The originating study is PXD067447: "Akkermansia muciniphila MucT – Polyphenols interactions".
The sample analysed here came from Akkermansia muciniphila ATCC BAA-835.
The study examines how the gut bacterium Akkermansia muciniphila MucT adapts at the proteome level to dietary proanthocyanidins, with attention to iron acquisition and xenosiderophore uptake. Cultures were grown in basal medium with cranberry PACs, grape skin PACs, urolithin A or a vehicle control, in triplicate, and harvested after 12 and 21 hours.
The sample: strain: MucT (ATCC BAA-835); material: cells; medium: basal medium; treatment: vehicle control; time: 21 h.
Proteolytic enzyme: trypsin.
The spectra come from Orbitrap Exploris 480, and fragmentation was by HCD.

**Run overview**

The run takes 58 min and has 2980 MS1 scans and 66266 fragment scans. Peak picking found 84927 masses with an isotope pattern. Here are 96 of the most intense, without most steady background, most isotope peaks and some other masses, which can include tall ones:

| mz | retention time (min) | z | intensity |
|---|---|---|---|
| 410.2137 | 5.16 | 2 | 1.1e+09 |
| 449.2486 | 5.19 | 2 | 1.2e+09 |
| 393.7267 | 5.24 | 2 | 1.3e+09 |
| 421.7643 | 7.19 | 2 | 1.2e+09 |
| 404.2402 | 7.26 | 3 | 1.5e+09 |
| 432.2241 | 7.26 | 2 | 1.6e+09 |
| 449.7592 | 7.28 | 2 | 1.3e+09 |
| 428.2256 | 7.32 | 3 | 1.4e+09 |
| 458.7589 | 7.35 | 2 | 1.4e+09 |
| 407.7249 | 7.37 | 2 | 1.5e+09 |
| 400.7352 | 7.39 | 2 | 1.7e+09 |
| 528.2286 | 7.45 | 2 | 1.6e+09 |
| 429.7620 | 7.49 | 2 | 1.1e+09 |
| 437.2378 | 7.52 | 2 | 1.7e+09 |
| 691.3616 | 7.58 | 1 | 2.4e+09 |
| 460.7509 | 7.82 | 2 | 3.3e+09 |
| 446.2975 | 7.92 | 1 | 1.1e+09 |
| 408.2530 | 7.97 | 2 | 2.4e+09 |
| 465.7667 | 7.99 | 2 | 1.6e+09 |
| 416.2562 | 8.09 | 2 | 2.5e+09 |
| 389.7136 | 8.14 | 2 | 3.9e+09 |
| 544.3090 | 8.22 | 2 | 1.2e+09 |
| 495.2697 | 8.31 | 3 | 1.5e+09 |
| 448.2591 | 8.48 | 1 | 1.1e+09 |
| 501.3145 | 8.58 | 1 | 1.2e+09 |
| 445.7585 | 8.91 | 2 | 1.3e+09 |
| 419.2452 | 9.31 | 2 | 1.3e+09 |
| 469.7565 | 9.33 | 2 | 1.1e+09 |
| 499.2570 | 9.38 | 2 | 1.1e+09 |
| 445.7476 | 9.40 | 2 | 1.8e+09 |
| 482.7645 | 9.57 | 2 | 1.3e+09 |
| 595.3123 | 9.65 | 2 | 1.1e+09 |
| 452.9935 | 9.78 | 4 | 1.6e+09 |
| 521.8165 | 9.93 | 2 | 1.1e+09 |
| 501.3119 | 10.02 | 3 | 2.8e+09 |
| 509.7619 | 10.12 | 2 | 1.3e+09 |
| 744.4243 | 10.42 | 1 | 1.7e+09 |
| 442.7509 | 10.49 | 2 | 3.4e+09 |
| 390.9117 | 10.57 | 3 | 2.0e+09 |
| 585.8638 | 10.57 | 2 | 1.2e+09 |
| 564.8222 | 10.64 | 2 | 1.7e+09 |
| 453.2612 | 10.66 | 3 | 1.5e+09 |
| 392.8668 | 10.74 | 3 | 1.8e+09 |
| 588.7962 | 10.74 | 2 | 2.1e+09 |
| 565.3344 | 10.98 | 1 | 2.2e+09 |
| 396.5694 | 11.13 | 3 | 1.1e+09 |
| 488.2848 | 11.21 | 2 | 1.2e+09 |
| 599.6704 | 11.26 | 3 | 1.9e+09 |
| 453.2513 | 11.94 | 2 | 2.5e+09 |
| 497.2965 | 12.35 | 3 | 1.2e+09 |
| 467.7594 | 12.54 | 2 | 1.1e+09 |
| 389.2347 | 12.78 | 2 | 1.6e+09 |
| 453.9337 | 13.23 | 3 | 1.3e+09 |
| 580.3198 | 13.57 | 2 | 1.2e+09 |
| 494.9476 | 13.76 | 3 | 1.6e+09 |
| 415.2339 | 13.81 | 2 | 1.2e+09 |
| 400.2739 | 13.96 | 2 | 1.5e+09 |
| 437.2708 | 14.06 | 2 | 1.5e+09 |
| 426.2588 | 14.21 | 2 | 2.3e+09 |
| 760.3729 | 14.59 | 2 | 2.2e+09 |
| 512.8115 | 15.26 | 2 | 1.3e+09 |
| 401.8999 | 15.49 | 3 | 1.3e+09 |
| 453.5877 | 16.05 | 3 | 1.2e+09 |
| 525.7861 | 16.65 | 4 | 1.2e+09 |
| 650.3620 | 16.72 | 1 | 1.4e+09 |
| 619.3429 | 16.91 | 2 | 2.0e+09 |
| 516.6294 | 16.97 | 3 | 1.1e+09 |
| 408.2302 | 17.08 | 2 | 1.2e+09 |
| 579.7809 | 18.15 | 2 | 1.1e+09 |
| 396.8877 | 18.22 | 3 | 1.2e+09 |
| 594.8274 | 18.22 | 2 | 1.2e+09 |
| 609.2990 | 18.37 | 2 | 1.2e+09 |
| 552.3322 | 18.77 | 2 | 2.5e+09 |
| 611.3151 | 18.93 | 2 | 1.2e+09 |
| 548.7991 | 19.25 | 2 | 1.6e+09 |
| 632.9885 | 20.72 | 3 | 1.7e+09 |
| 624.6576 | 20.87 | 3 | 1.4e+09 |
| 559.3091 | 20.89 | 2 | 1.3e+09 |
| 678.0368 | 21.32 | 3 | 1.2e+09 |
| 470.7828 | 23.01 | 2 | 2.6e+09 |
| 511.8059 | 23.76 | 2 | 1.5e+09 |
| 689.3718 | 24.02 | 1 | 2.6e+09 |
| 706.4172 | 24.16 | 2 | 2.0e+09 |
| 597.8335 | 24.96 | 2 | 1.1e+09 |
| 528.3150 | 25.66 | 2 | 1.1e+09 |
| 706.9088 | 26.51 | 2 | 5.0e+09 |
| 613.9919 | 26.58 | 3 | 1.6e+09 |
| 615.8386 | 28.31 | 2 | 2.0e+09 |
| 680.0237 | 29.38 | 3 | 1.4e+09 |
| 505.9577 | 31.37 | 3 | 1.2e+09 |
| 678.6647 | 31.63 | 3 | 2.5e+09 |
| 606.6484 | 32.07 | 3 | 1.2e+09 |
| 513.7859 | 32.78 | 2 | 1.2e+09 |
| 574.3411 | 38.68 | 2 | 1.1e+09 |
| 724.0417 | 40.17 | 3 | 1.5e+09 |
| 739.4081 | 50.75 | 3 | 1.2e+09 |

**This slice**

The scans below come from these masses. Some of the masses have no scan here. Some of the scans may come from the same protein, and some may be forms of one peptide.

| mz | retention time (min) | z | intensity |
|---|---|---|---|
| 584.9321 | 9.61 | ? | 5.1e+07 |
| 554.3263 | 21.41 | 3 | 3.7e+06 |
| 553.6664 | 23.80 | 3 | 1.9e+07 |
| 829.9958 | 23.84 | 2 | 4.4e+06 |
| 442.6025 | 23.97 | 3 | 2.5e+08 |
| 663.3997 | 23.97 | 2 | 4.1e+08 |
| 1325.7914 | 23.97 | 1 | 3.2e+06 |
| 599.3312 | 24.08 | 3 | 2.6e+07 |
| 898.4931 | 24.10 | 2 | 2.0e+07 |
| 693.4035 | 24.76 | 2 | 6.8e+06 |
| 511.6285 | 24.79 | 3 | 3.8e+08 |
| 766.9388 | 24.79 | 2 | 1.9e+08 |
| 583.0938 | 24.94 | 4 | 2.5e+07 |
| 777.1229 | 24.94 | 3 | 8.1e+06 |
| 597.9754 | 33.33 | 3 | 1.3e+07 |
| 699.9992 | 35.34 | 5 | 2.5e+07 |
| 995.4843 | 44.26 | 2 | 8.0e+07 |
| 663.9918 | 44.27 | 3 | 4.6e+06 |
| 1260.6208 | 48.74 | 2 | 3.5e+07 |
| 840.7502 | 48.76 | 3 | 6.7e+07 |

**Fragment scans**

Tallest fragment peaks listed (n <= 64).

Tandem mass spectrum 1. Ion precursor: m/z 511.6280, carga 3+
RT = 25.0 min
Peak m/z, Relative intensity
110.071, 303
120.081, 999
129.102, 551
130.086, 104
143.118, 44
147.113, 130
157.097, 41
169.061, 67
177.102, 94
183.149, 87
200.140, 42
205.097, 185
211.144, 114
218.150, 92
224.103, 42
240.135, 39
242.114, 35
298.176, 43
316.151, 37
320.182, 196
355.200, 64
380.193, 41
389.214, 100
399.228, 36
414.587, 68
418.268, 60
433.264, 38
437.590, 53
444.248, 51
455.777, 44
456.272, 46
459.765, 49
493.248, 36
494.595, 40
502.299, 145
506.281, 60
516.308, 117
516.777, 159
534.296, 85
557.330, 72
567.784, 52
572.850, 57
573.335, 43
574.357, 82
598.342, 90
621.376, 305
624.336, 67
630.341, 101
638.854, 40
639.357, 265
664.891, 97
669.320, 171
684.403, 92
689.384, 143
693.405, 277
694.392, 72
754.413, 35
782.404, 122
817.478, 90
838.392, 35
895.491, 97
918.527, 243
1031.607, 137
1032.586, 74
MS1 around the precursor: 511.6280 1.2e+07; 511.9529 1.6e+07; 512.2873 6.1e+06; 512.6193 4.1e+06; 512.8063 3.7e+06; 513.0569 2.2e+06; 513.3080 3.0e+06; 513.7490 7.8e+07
Top candidate: FGSPLITKDGVTVAK, probability 99%
Labelled peaks: y1 (147.113); y2 (218.150); y4 (418.268); y6 (574.357); y7 (689.384); y8 (817.478); y9 (918.527); y9(2+) (459.765); y10 (1031.607); y10(2+) (516.308); y11(2+) (572.850); y12(2+) (621.376); y12(3+) (414.587); y13(2+) (664.891); y14(2+) (693.405); b2 (205.097); y1-H2O (129.102); y1-NH3 (130.086); y2-H2O (200.140); y6-NH3 (557.330); y14-H2O(2+) (684.403); a2 (177.102); internal GV (157.097); internal PL-CO (183.149); internal PL (211.144); internal GSP-H2O (224.103); internal GSP (242.114); internal SPL (298.176); internal GSPL (355.200); imm. F (120.081)

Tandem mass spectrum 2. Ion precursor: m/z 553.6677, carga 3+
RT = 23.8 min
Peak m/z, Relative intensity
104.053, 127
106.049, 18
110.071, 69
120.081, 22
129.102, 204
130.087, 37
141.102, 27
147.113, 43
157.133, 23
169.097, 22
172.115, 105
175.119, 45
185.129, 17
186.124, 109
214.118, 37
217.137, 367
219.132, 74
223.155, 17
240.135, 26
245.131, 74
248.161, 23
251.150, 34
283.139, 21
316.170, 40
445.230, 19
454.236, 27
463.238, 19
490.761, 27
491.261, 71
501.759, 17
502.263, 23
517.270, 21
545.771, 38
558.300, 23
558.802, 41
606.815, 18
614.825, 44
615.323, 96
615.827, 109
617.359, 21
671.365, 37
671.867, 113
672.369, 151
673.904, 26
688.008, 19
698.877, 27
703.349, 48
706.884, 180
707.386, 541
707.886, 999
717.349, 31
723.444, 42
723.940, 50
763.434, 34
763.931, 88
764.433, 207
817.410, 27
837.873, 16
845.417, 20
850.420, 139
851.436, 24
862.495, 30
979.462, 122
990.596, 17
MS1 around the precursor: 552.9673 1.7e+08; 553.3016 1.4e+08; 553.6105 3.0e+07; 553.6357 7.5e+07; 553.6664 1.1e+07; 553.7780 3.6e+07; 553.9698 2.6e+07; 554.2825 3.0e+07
Top candidate: NVVIDKKFGSPLITK, probability 90%
Labelled peaks: y1 (147.113); y2 (248.161); y8 (862.495); y9 (990.596); y11(2+) (617.359); y12(2+) (673.904); y13(2+) (723.444); b2 (214.118); y1-H2O (129.102); y1-NH3 (130.087); a2 (186.124); imm. F (120.081); y13(2+) M+1 (723.940)
Apparently also in the isolation window: KEFWENVR (2+), giving y1 (175.119); y4 (517.270); y5 (703.349); y6 (850.420); y7 (979.462)

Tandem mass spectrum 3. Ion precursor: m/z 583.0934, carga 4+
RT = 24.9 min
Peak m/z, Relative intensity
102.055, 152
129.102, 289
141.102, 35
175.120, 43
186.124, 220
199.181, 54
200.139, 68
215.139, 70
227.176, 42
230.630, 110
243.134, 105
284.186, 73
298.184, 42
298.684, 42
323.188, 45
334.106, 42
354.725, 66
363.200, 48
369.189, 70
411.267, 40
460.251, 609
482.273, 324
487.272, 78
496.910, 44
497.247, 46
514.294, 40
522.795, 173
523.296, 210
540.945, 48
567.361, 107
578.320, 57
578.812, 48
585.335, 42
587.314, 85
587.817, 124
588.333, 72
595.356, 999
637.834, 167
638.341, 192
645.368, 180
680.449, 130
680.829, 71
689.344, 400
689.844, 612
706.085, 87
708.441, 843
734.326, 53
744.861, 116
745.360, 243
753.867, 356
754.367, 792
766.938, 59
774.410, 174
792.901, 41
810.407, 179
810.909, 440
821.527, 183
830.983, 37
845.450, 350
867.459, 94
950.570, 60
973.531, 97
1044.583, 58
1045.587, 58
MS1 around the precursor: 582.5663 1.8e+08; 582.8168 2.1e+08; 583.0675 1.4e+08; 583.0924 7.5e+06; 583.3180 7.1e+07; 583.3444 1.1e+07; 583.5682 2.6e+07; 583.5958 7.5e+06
Top candidate: NVVIDKKFGSPLITKDGVTVAK, probability 60%
Labelled peaks: y15(2+) (766.938); y16(2+) (830.983); y20(3+) (706.085); y1-H2O (129.102); y2-H2O (200.139); b5-H2O (523.296); a2 (186.124)
Apparently also in the isolation window: PRDIIILECTEAKAEGKPTSR (4+), giving y1 (175.120); y3 (363.200); b3 (369.189); y4 (460.251); b4 (482.273); b5 (595.356); y6 (645.368); b6 (708.441); y7 (774.410); b7 (821.527); y8 (845.450); b8 (950.570); y10 (1044.583)

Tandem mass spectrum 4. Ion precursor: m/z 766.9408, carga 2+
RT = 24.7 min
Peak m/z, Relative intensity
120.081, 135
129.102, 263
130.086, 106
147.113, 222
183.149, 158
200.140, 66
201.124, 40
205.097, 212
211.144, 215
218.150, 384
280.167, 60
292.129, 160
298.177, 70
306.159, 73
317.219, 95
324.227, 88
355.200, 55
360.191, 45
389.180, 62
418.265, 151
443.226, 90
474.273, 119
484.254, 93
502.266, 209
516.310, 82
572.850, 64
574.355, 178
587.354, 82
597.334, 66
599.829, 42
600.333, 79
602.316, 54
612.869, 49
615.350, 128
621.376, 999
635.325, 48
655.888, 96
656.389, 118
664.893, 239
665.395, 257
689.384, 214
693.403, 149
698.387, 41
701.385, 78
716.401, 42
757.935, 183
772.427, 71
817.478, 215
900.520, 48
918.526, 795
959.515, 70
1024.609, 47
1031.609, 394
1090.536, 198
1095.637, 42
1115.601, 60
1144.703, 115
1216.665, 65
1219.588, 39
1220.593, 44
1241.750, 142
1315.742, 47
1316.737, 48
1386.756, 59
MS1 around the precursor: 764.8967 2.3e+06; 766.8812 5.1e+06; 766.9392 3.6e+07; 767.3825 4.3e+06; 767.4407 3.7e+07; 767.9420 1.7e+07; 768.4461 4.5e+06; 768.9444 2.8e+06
Same neutral mass as scan 1, in a different charge state and at about the same time. The peaks in common include scan 1's y8, y9, y10, y10(2+), y11(2+), y12(2+), y13(2+) and y14(2+).
Top candidate: FGSPLITKDGVTVAK, probability 99%
Labelled peaks: y1 (147.113); y2 (218.150); y3 (317.219); y4 (418.265); y6 (574.355); y7 (689.384); y8 (817.478); y9 (918.526); y10 (1031.609); y10(2+) (516.310); y11 (1144.703); y11(2+) (572.850); y12 (1241.750); y12(2+) (621.376); y13(2+) (664.893); y14(2+) (693.403); b2 (205.097); b3 (292.129); b4 (389.180); b5 (502.266); b6 (615.350); b7 (716.401); b9 (959.515); b11 (1115.601); b12 (1216.665); b14 (1386.756); y1-H2O (129.102); y1-NH3 (130.086); y2-H2O (200.140); y2-NH3 (201.124); y9-H2O (900.520); y12-NH3(2+) (612.869); y13-H2O(2+) (655.888); b5-H2O (484.254); b6-H2O (597.334); b7-H2O (698.387); b12-H2O(2+) (599.829); a5 (474.273); a6 (587.354); precursor-H2O(2+) (757.935); internal PL-CO (183.149); internal PL (211.144); internal SPL-H2O (280.167); internal SPL (298.177); internal PLI (324.227); internal GSPL (355.200); imm. F (120.081); y13-H2O(2+) M+1 (656.389); y13(2+) M+1 (665.395)

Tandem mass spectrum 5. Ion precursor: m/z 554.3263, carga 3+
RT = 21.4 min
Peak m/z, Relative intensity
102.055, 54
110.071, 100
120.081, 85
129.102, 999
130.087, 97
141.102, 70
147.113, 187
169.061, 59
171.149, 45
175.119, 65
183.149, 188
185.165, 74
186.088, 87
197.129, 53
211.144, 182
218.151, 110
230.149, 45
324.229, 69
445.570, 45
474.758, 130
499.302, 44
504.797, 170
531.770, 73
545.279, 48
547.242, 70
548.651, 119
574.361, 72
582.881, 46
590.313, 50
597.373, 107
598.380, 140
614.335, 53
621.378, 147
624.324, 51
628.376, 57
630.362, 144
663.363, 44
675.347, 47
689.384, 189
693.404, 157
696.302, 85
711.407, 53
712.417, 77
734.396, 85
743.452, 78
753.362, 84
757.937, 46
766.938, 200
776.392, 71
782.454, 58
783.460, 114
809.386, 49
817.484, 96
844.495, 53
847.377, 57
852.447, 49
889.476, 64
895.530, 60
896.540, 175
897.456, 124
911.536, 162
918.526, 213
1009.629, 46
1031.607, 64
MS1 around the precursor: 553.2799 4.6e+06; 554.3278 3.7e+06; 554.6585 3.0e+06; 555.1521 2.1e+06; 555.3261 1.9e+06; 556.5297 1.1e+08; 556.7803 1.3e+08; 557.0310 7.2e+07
Relative to scan 4, the neutral mass is about 128.09 Da heavier. Shared peaks include scan 4's y2, y6, y7, y8, y9, y10, y12(2+) and y14(2+). Moved by the same mass: that scan's b5 to 630.362 (b6 here), b6 to 743.452 (b7 here), b7 to 844.495 (b8 here).
Top candidate: KFGSPLITKDGVTVAK, probability 99%
Labelled peaks: y1 (147.113); y2 (218.151); y6 (574.361); y7 (689.384); y8 (817.484); y9 (918.526); y10 (1031.607); y12(2+) (621.378); y14(2+) (693.404); y15(2+) (766.938); b6 (630.362); b7 (743.452); b8 (844.495); b15(2+) (757.937); y1-H2O (129.102); y1-NH3 (130.087); precursor-NH3(3+) (548.651); internal PLI (324.229); imm. F (120.081)

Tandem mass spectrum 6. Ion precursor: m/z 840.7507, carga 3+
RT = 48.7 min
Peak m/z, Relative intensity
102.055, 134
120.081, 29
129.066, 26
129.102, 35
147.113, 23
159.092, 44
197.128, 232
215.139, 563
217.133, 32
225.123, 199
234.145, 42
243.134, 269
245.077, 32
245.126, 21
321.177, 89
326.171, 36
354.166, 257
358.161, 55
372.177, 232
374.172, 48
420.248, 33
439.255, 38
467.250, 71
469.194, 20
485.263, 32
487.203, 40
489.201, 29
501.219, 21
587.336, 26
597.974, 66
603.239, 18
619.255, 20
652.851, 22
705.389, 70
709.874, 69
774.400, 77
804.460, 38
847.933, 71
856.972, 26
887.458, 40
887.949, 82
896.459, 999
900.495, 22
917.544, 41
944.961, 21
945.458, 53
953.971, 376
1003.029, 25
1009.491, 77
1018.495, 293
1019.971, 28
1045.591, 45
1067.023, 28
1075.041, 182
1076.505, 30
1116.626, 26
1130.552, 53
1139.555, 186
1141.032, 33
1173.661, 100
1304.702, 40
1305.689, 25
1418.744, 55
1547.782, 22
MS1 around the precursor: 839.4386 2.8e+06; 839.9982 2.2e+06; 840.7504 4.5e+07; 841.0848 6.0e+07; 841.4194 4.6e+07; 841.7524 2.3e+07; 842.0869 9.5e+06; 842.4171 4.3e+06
Top candidate: EIELEDPFENMGAQLVREVSSK, probability 99%
Labelled peaks: y1 (147.113); y2 (234.145); y3 (321.177); y4 (420.248); y6 (705.389); y7 (804.460); y8 (917.544); y9 (1045.591); y11 (1173.661); y11(2+) (587.336); y12 (1304.702); y12(2+) (652.851); y13 (1418.744); y13(2+) (709.874); y14 (1547.782); y14(2+) (774.400); y15(2+) (847.933); y16(2+) (896.459); y17(2+) (953.971); y18(2+) (1018.495); y19(2+) (1075.041); y20(2+) (1139.555); b2 (243.134); b3 (372.177); b4 (485.263); y1-H2O (129.102); y16-H2O(2+) (887.458); y16-NH3(2+) (887.949); y17-H2O(2+) (944.961); y17-NH3(2+) (945.458); y18-H2O(2+) (1009.491); y20-H2O(2+) (1130.552); b2-H2O (225.123); b3-H2O (354.166); b4-H2O (467.250); a1 (102.055); a2 (215.139); internal GA (129.066); internal PF-CO (217.133); internal ED (245.077); internal PF (245.126); internal LED (358.161); internal PFE (374.172); internal ELED (487.203); internal EDPF (489.201); internal PFENM (619.255); imm. F (120.081)

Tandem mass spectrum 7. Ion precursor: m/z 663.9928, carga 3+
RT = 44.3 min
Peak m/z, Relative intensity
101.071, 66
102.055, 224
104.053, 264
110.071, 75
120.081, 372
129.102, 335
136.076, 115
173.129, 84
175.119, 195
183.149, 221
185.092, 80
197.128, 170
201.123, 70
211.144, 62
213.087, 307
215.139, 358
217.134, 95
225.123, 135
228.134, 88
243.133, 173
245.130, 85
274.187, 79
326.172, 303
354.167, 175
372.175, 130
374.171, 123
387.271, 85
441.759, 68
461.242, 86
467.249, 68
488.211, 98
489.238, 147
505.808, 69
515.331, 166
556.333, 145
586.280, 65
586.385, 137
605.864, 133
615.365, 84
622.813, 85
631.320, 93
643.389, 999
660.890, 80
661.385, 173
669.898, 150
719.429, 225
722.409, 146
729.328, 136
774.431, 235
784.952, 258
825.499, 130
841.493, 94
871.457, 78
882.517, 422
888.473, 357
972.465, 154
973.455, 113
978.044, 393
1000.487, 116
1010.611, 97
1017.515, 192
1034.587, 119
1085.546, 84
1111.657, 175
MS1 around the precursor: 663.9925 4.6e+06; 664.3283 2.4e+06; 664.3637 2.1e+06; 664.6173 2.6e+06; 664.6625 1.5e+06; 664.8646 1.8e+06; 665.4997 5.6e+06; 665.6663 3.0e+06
Against scan 6, this peptide measures about 530.27 Da lighter. Recurring here: scan 6's b2 and b3. Shifted by that mass: scan 6's y6 to 175.119 (y1 here), y7 to 274.187 (y2 here), y8 to 387.271 (y3 here), y11 to 643.389 (y6 here), y12 to 774.431 (y7 here).
Top candidate: EIELEDPFENMGAQLVR, probability 99%
Labelled peaks: y1 (175.119); y2 (274.187); y3 (387.271); y4 (515.331); y6 (643.389); y7 (774.431); y8 (888.473); y9 (1017.515); y11(2+) (631.320); b2 (243.133); b3 (372.175); b6 (729.328); b8 (973.455); y8-NH3 (871.457); y9-NH3 (1000.487); y11-NH3(2+) (622.813); b2-H2O (225.123); b3-H2O (354.167); b4-H2O (467.249); a1 (102.055); a2 (215.139); internal DP-CO (185.092); internal DP (213.087); internal PF-CO (217.134); internal PF (245.130); internal PFE (374.171); internal PFEN (488.211); imm. Q (101.071); imm. M (104.053); imm. F (120.081)

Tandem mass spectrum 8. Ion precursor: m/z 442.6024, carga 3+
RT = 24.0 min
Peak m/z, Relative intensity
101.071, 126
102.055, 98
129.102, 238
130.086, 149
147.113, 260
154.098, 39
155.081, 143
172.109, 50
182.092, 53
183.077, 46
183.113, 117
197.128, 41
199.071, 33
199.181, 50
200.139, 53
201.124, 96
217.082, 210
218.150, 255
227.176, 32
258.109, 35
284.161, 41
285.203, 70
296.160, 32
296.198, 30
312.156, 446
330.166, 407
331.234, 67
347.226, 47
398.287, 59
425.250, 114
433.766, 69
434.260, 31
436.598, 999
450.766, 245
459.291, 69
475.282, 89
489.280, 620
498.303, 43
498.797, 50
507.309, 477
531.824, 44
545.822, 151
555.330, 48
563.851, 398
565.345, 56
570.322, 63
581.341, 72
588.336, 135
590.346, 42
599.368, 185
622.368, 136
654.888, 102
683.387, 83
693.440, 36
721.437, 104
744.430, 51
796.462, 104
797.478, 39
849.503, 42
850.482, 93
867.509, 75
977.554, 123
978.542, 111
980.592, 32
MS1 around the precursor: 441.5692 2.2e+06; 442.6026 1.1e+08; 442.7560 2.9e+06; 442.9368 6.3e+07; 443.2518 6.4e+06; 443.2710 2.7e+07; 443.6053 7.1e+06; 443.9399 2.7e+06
Top candidate: QALLRGVEQIAK, probability 99%
Labelled peaks: y1 (147.113); y2 (218.150); y3 (331.234); y4 (459.291); y5 (588.336); y7 (744.430); y8(2+) (450.766); y9(2+) (507.309); y10(2+) (563.851); y11(2+) (599.368); b8 (867.509); b8(2+) (434.260); b11(2+) (590.346); y1-H2O (129.102); y1-NH3 (130.086); y2-H2O (200.139); y2-NH3 (201.124); y5-H2O (570.322); y9-H2O(2+) (498.303); y9-NH3(2+) (498.797); b2-H2O (182.092); b2-NH3 (183.077); b3-NH3 (296.160); b5-NH3 (565.345); b6-NH3 (622.368); b7-NH3 (721.437); b8-NH3 (850.482); b8-H2O(2+) (425.250); b9-H2O (977.554); b9-NH3 (978.542); b9-H2O(2+) (489.280); b10-H2O(2+) (545.822); b11-H2O(2+) (581.341); a1 (101.071); a2 (172.109); precursor-H2O(3+) (436.598); internal LL-CO (199.181); internal LL (227.176); internal EQ (258.109); imm. E (102.055)

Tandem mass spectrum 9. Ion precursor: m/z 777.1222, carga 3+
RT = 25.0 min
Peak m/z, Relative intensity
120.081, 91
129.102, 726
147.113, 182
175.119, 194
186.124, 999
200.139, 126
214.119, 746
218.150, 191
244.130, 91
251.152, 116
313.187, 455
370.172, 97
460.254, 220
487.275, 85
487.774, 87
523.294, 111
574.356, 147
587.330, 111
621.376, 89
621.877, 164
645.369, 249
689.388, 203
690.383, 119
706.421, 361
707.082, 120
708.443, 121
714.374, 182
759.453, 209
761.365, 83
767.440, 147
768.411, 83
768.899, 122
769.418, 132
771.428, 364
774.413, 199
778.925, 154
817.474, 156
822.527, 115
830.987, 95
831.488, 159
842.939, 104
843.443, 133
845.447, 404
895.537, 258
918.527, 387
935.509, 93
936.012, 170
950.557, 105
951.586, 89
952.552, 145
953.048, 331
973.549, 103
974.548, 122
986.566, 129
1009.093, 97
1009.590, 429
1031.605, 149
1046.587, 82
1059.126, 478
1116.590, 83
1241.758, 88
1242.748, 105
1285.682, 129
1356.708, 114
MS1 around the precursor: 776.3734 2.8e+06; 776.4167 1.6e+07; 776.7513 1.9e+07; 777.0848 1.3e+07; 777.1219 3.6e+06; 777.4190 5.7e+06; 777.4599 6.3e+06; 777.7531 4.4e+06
Relative to scan 5, the neutral mass is about 668.39 Da heavier. The peaks in common include scan 5's y1, y2, y6, y7, y8, y9, y10 and y12(2+).
Top candidate: NVVIDKKFGSPLITKDGVTVAK, probability 99%
Labelled peaks: y1 (147.113); y2 (218.150); y6 (574.356); y7 (689.388); y8 (817.474); y9 (918.527); y10 (1031.605); y12 (1241.758); y12(2+) (621.376); y16(2+) (830.987); y18(2+) (952.552); y19(2+) (1009.093); b2 (214.119); b3 (313.187); b13(2+) (706.421); y1-H2O (129.102); y2-H2O (200.139); b5-H2O (523.294); a2 (186.124); imm. F (120.081); y16(2+) M+1 (831.488)
Apparently also in the isolation window: PRDIIILECTEAKAEGKPTSR (3+), giving y1 (175.119); y4 (460.254); y6 (645.369); b6 (708.443); y7 (774.413); y8 (845.447); y9 (973.549)

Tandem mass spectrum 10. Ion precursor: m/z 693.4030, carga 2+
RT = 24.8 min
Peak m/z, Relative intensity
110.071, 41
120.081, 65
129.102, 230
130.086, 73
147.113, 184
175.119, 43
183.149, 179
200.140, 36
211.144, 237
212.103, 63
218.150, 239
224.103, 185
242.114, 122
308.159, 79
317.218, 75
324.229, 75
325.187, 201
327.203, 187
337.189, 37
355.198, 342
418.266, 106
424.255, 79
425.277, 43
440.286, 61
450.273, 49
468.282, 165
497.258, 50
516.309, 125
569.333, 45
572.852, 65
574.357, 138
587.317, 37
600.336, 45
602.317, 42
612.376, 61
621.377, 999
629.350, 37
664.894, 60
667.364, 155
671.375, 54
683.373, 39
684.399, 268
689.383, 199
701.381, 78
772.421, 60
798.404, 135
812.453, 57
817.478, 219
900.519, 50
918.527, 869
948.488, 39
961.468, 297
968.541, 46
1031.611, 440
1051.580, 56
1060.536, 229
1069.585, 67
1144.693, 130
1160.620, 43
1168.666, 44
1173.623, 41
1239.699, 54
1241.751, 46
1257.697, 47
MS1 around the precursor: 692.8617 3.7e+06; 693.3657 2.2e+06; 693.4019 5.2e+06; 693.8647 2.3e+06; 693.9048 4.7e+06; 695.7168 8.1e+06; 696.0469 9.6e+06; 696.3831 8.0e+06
Relative to scan 1, this peptide measures about 147.07 Da lighter. Shared peaks include that scan's y7, y8, y9, y10, y10(2+), y11(2+), y12(2+) and y13(2+).
Top candidate: GSPLITKDGVTVAK, probability 99%
Labelled peaks: y1 (147.113); y2 (218.150); y3 (317.218); y4 (418.266); y6 (574.357); y7 (689.383); y8 (817.478); y9 (918.527); y10 (1031.611); y10(2+) (516.309); y11 (1144.693); y11(2+) (572.852); y12 (1241.751); y12(2+) (621.377); y13(2+) (664.894); b3 (242.114); b4 (355.198); b5 (468.282); b6 (569.333); b8 (812.453); b10 (968.541); b11 (1069.585); b12 (1168.666); b13 (1239.699); y1-H2O (129.102); y1-NH3 (130.086); y2-H2O (200.140); y7-H2O (671.375); y9-H2O (900.519); y12-H2O(2+) (612.376); b3-H2O (224.103); b4-H2O (337.189); b5-H2O (450.273); b11-H2O (1051.580); a4 (327.203); a5 (440.286); precursor-H2O(2+) (684.399); internal PL-CO (183.149); internal PL (211.144); internal PLI (324.229); internal PLIT (425.277)

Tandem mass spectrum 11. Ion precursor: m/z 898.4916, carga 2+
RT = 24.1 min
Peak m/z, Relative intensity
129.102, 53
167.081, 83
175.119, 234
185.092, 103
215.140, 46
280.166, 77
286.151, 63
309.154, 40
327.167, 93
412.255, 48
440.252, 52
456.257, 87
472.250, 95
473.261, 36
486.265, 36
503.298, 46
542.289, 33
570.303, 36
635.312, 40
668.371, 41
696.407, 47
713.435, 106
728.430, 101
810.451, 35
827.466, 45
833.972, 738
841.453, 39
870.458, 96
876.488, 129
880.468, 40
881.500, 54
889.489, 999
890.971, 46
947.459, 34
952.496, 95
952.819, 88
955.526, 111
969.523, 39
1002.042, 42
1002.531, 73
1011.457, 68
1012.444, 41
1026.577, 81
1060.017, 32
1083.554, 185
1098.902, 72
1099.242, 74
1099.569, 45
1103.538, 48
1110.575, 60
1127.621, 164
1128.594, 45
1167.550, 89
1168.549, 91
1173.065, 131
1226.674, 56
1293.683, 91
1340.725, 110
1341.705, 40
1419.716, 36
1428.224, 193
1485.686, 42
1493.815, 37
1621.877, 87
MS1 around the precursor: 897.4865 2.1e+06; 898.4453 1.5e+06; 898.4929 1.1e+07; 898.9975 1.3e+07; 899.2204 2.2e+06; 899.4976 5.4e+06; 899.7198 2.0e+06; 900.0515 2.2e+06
Top candidate: EGLRNVTAGANPISLQR, probability 99%
Labelled peaks: y1 (175.119); y4 (503.298); y6 (713.435); y7 (827.466); y9 (955.526); y10 (1026.577); y11 (1127.621); y12 (1226.674); y13 (1340.725); y16(2+) (833.972); b4 (456.257); b5 (570.303); b8 (841.453); b10 (969.523); b11 (1083.554); b11(2+) (542.289); b13 (1293.683); b15 (1493.815); b16 (1621.877); y2-NH3 (286.151); y4-NH3 (486.265); y6-NH3 (696.407); y7-NH3 (810.451); y8-NH3 (881.500); y11-NH3 (1110.575); b9-H2O (880.468); b10-NH3 (952.496); precursor-H2O(2+) (889.489)

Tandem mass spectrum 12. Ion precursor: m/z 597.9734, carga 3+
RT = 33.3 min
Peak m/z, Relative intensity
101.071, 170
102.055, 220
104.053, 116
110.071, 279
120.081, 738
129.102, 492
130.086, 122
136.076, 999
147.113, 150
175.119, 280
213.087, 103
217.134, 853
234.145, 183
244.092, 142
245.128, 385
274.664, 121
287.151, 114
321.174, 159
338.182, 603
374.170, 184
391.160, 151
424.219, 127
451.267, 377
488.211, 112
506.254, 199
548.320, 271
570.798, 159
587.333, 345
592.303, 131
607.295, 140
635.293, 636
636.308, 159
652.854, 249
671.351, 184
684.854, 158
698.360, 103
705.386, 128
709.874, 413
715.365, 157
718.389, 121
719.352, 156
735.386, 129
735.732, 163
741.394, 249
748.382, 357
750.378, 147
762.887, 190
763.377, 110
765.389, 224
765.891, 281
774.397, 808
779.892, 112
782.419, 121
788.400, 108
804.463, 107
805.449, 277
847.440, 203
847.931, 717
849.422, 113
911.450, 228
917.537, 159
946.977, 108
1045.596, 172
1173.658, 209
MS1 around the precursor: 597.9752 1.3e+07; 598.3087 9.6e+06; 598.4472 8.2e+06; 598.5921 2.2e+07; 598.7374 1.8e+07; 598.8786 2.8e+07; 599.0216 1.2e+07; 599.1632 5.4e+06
Relative to scan 6, this peptide measures about 728.33 Da lighter. Shared peaks include that scan's y8, y9, y11, y11(2+), y12(2+), y13(2+), y14(2+) and y15(2+).
Top candidate: PFENMGAQLVREVSSK, probability 99%
Labelled peaks: y1 (147.113); y2 (234.145); y3 (321.174); y6 (705.386); y7 (804.463); y8 (917.537); y9 (1045.596); y11 (1173.658); y11(2+) (587.333); y12(2+) (652.854); y13(2+) (709.874); y14(2+) (774.397); y15(2+) (847.931); b2 (245.128); b3 (374.170); b4 (488.211); b14(2+) (779.892); y1-H2O (129.102); y1-NH3 (130.086); y14-H2O(2+) (765.389); y14-NH3(2+) (765.891); a2 (217.134); precursor-NH3(3+) (592.303); internal EN (244.092); internal FEN (391.160); imm. Q (101.071); imm. E (102.055); imm. M (104.053); imm. F (120.081)

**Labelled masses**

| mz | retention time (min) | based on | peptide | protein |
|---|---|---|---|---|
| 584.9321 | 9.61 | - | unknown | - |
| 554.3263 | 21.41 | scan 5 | KFGSPLITKDGVTVAK | groEL |
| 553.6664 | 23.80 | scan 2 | NVVIDKKFGSPLITK | groEL |
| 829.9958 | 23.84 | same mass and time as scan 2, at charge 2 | NVVIDKKFGSPLITK | groEL |
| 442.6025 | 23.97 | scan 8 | QALLRGVEQIAK | groEL |
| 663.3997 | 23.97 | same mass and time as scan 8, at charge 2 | QALLRGVEQIAK | groEL |
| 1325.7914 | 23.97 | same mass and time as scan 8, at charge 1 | QALLRGVEQIAK | groEL |
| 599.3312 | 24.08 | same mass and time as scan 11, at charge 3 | EGLRNVTAGANPISLQR | groEL |
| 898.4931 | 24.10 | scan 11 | EGLRNVTAGANPISLQR | groEL |
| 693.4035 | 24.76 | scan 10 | GSPLITKDGVTVAK | groEL |
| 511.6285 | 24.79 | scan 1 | FGSPLITKDGVTVAK | groEL |
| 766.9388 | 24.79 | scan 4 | FGSPLITKDGVTVAK | groEL |
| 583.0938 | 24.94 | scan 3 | NVVIDKKFGSPLITKDGVTVAK (uncertain) | groEL, if the peptide is right |
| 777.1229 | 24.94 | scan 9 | NVVIDKKFGSPLITKDGVTVAK | groEL |
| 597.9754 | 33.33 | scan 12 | PFENMGAQLVREVSSK | groEL |
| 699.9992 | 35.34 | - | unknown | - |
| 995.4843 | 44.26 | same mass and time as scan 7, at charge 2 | EIELEDPFENMGAQLVR | groEL |
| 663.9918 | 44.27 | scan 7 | EIELEDPFENMGAQLVR | groEL |
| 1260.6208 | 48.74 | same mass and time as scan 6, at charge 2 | EIELEDPFENMGAQLVREVSSK | groEL |
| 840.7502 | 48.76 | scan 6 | EIELEDPFENMGAQLVREVSSK | groEL |

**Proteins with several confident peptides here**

- Scans 1, 2, 4, 5, 6, 7, 8, 9, 10, 11 and 12: 10 peptides of Chaperonin GroEL (groEL, B2UKV8). These scans cover residues 13-24, 36-79 and 101-117 of its 550 residues. Scan 3 may belong here too.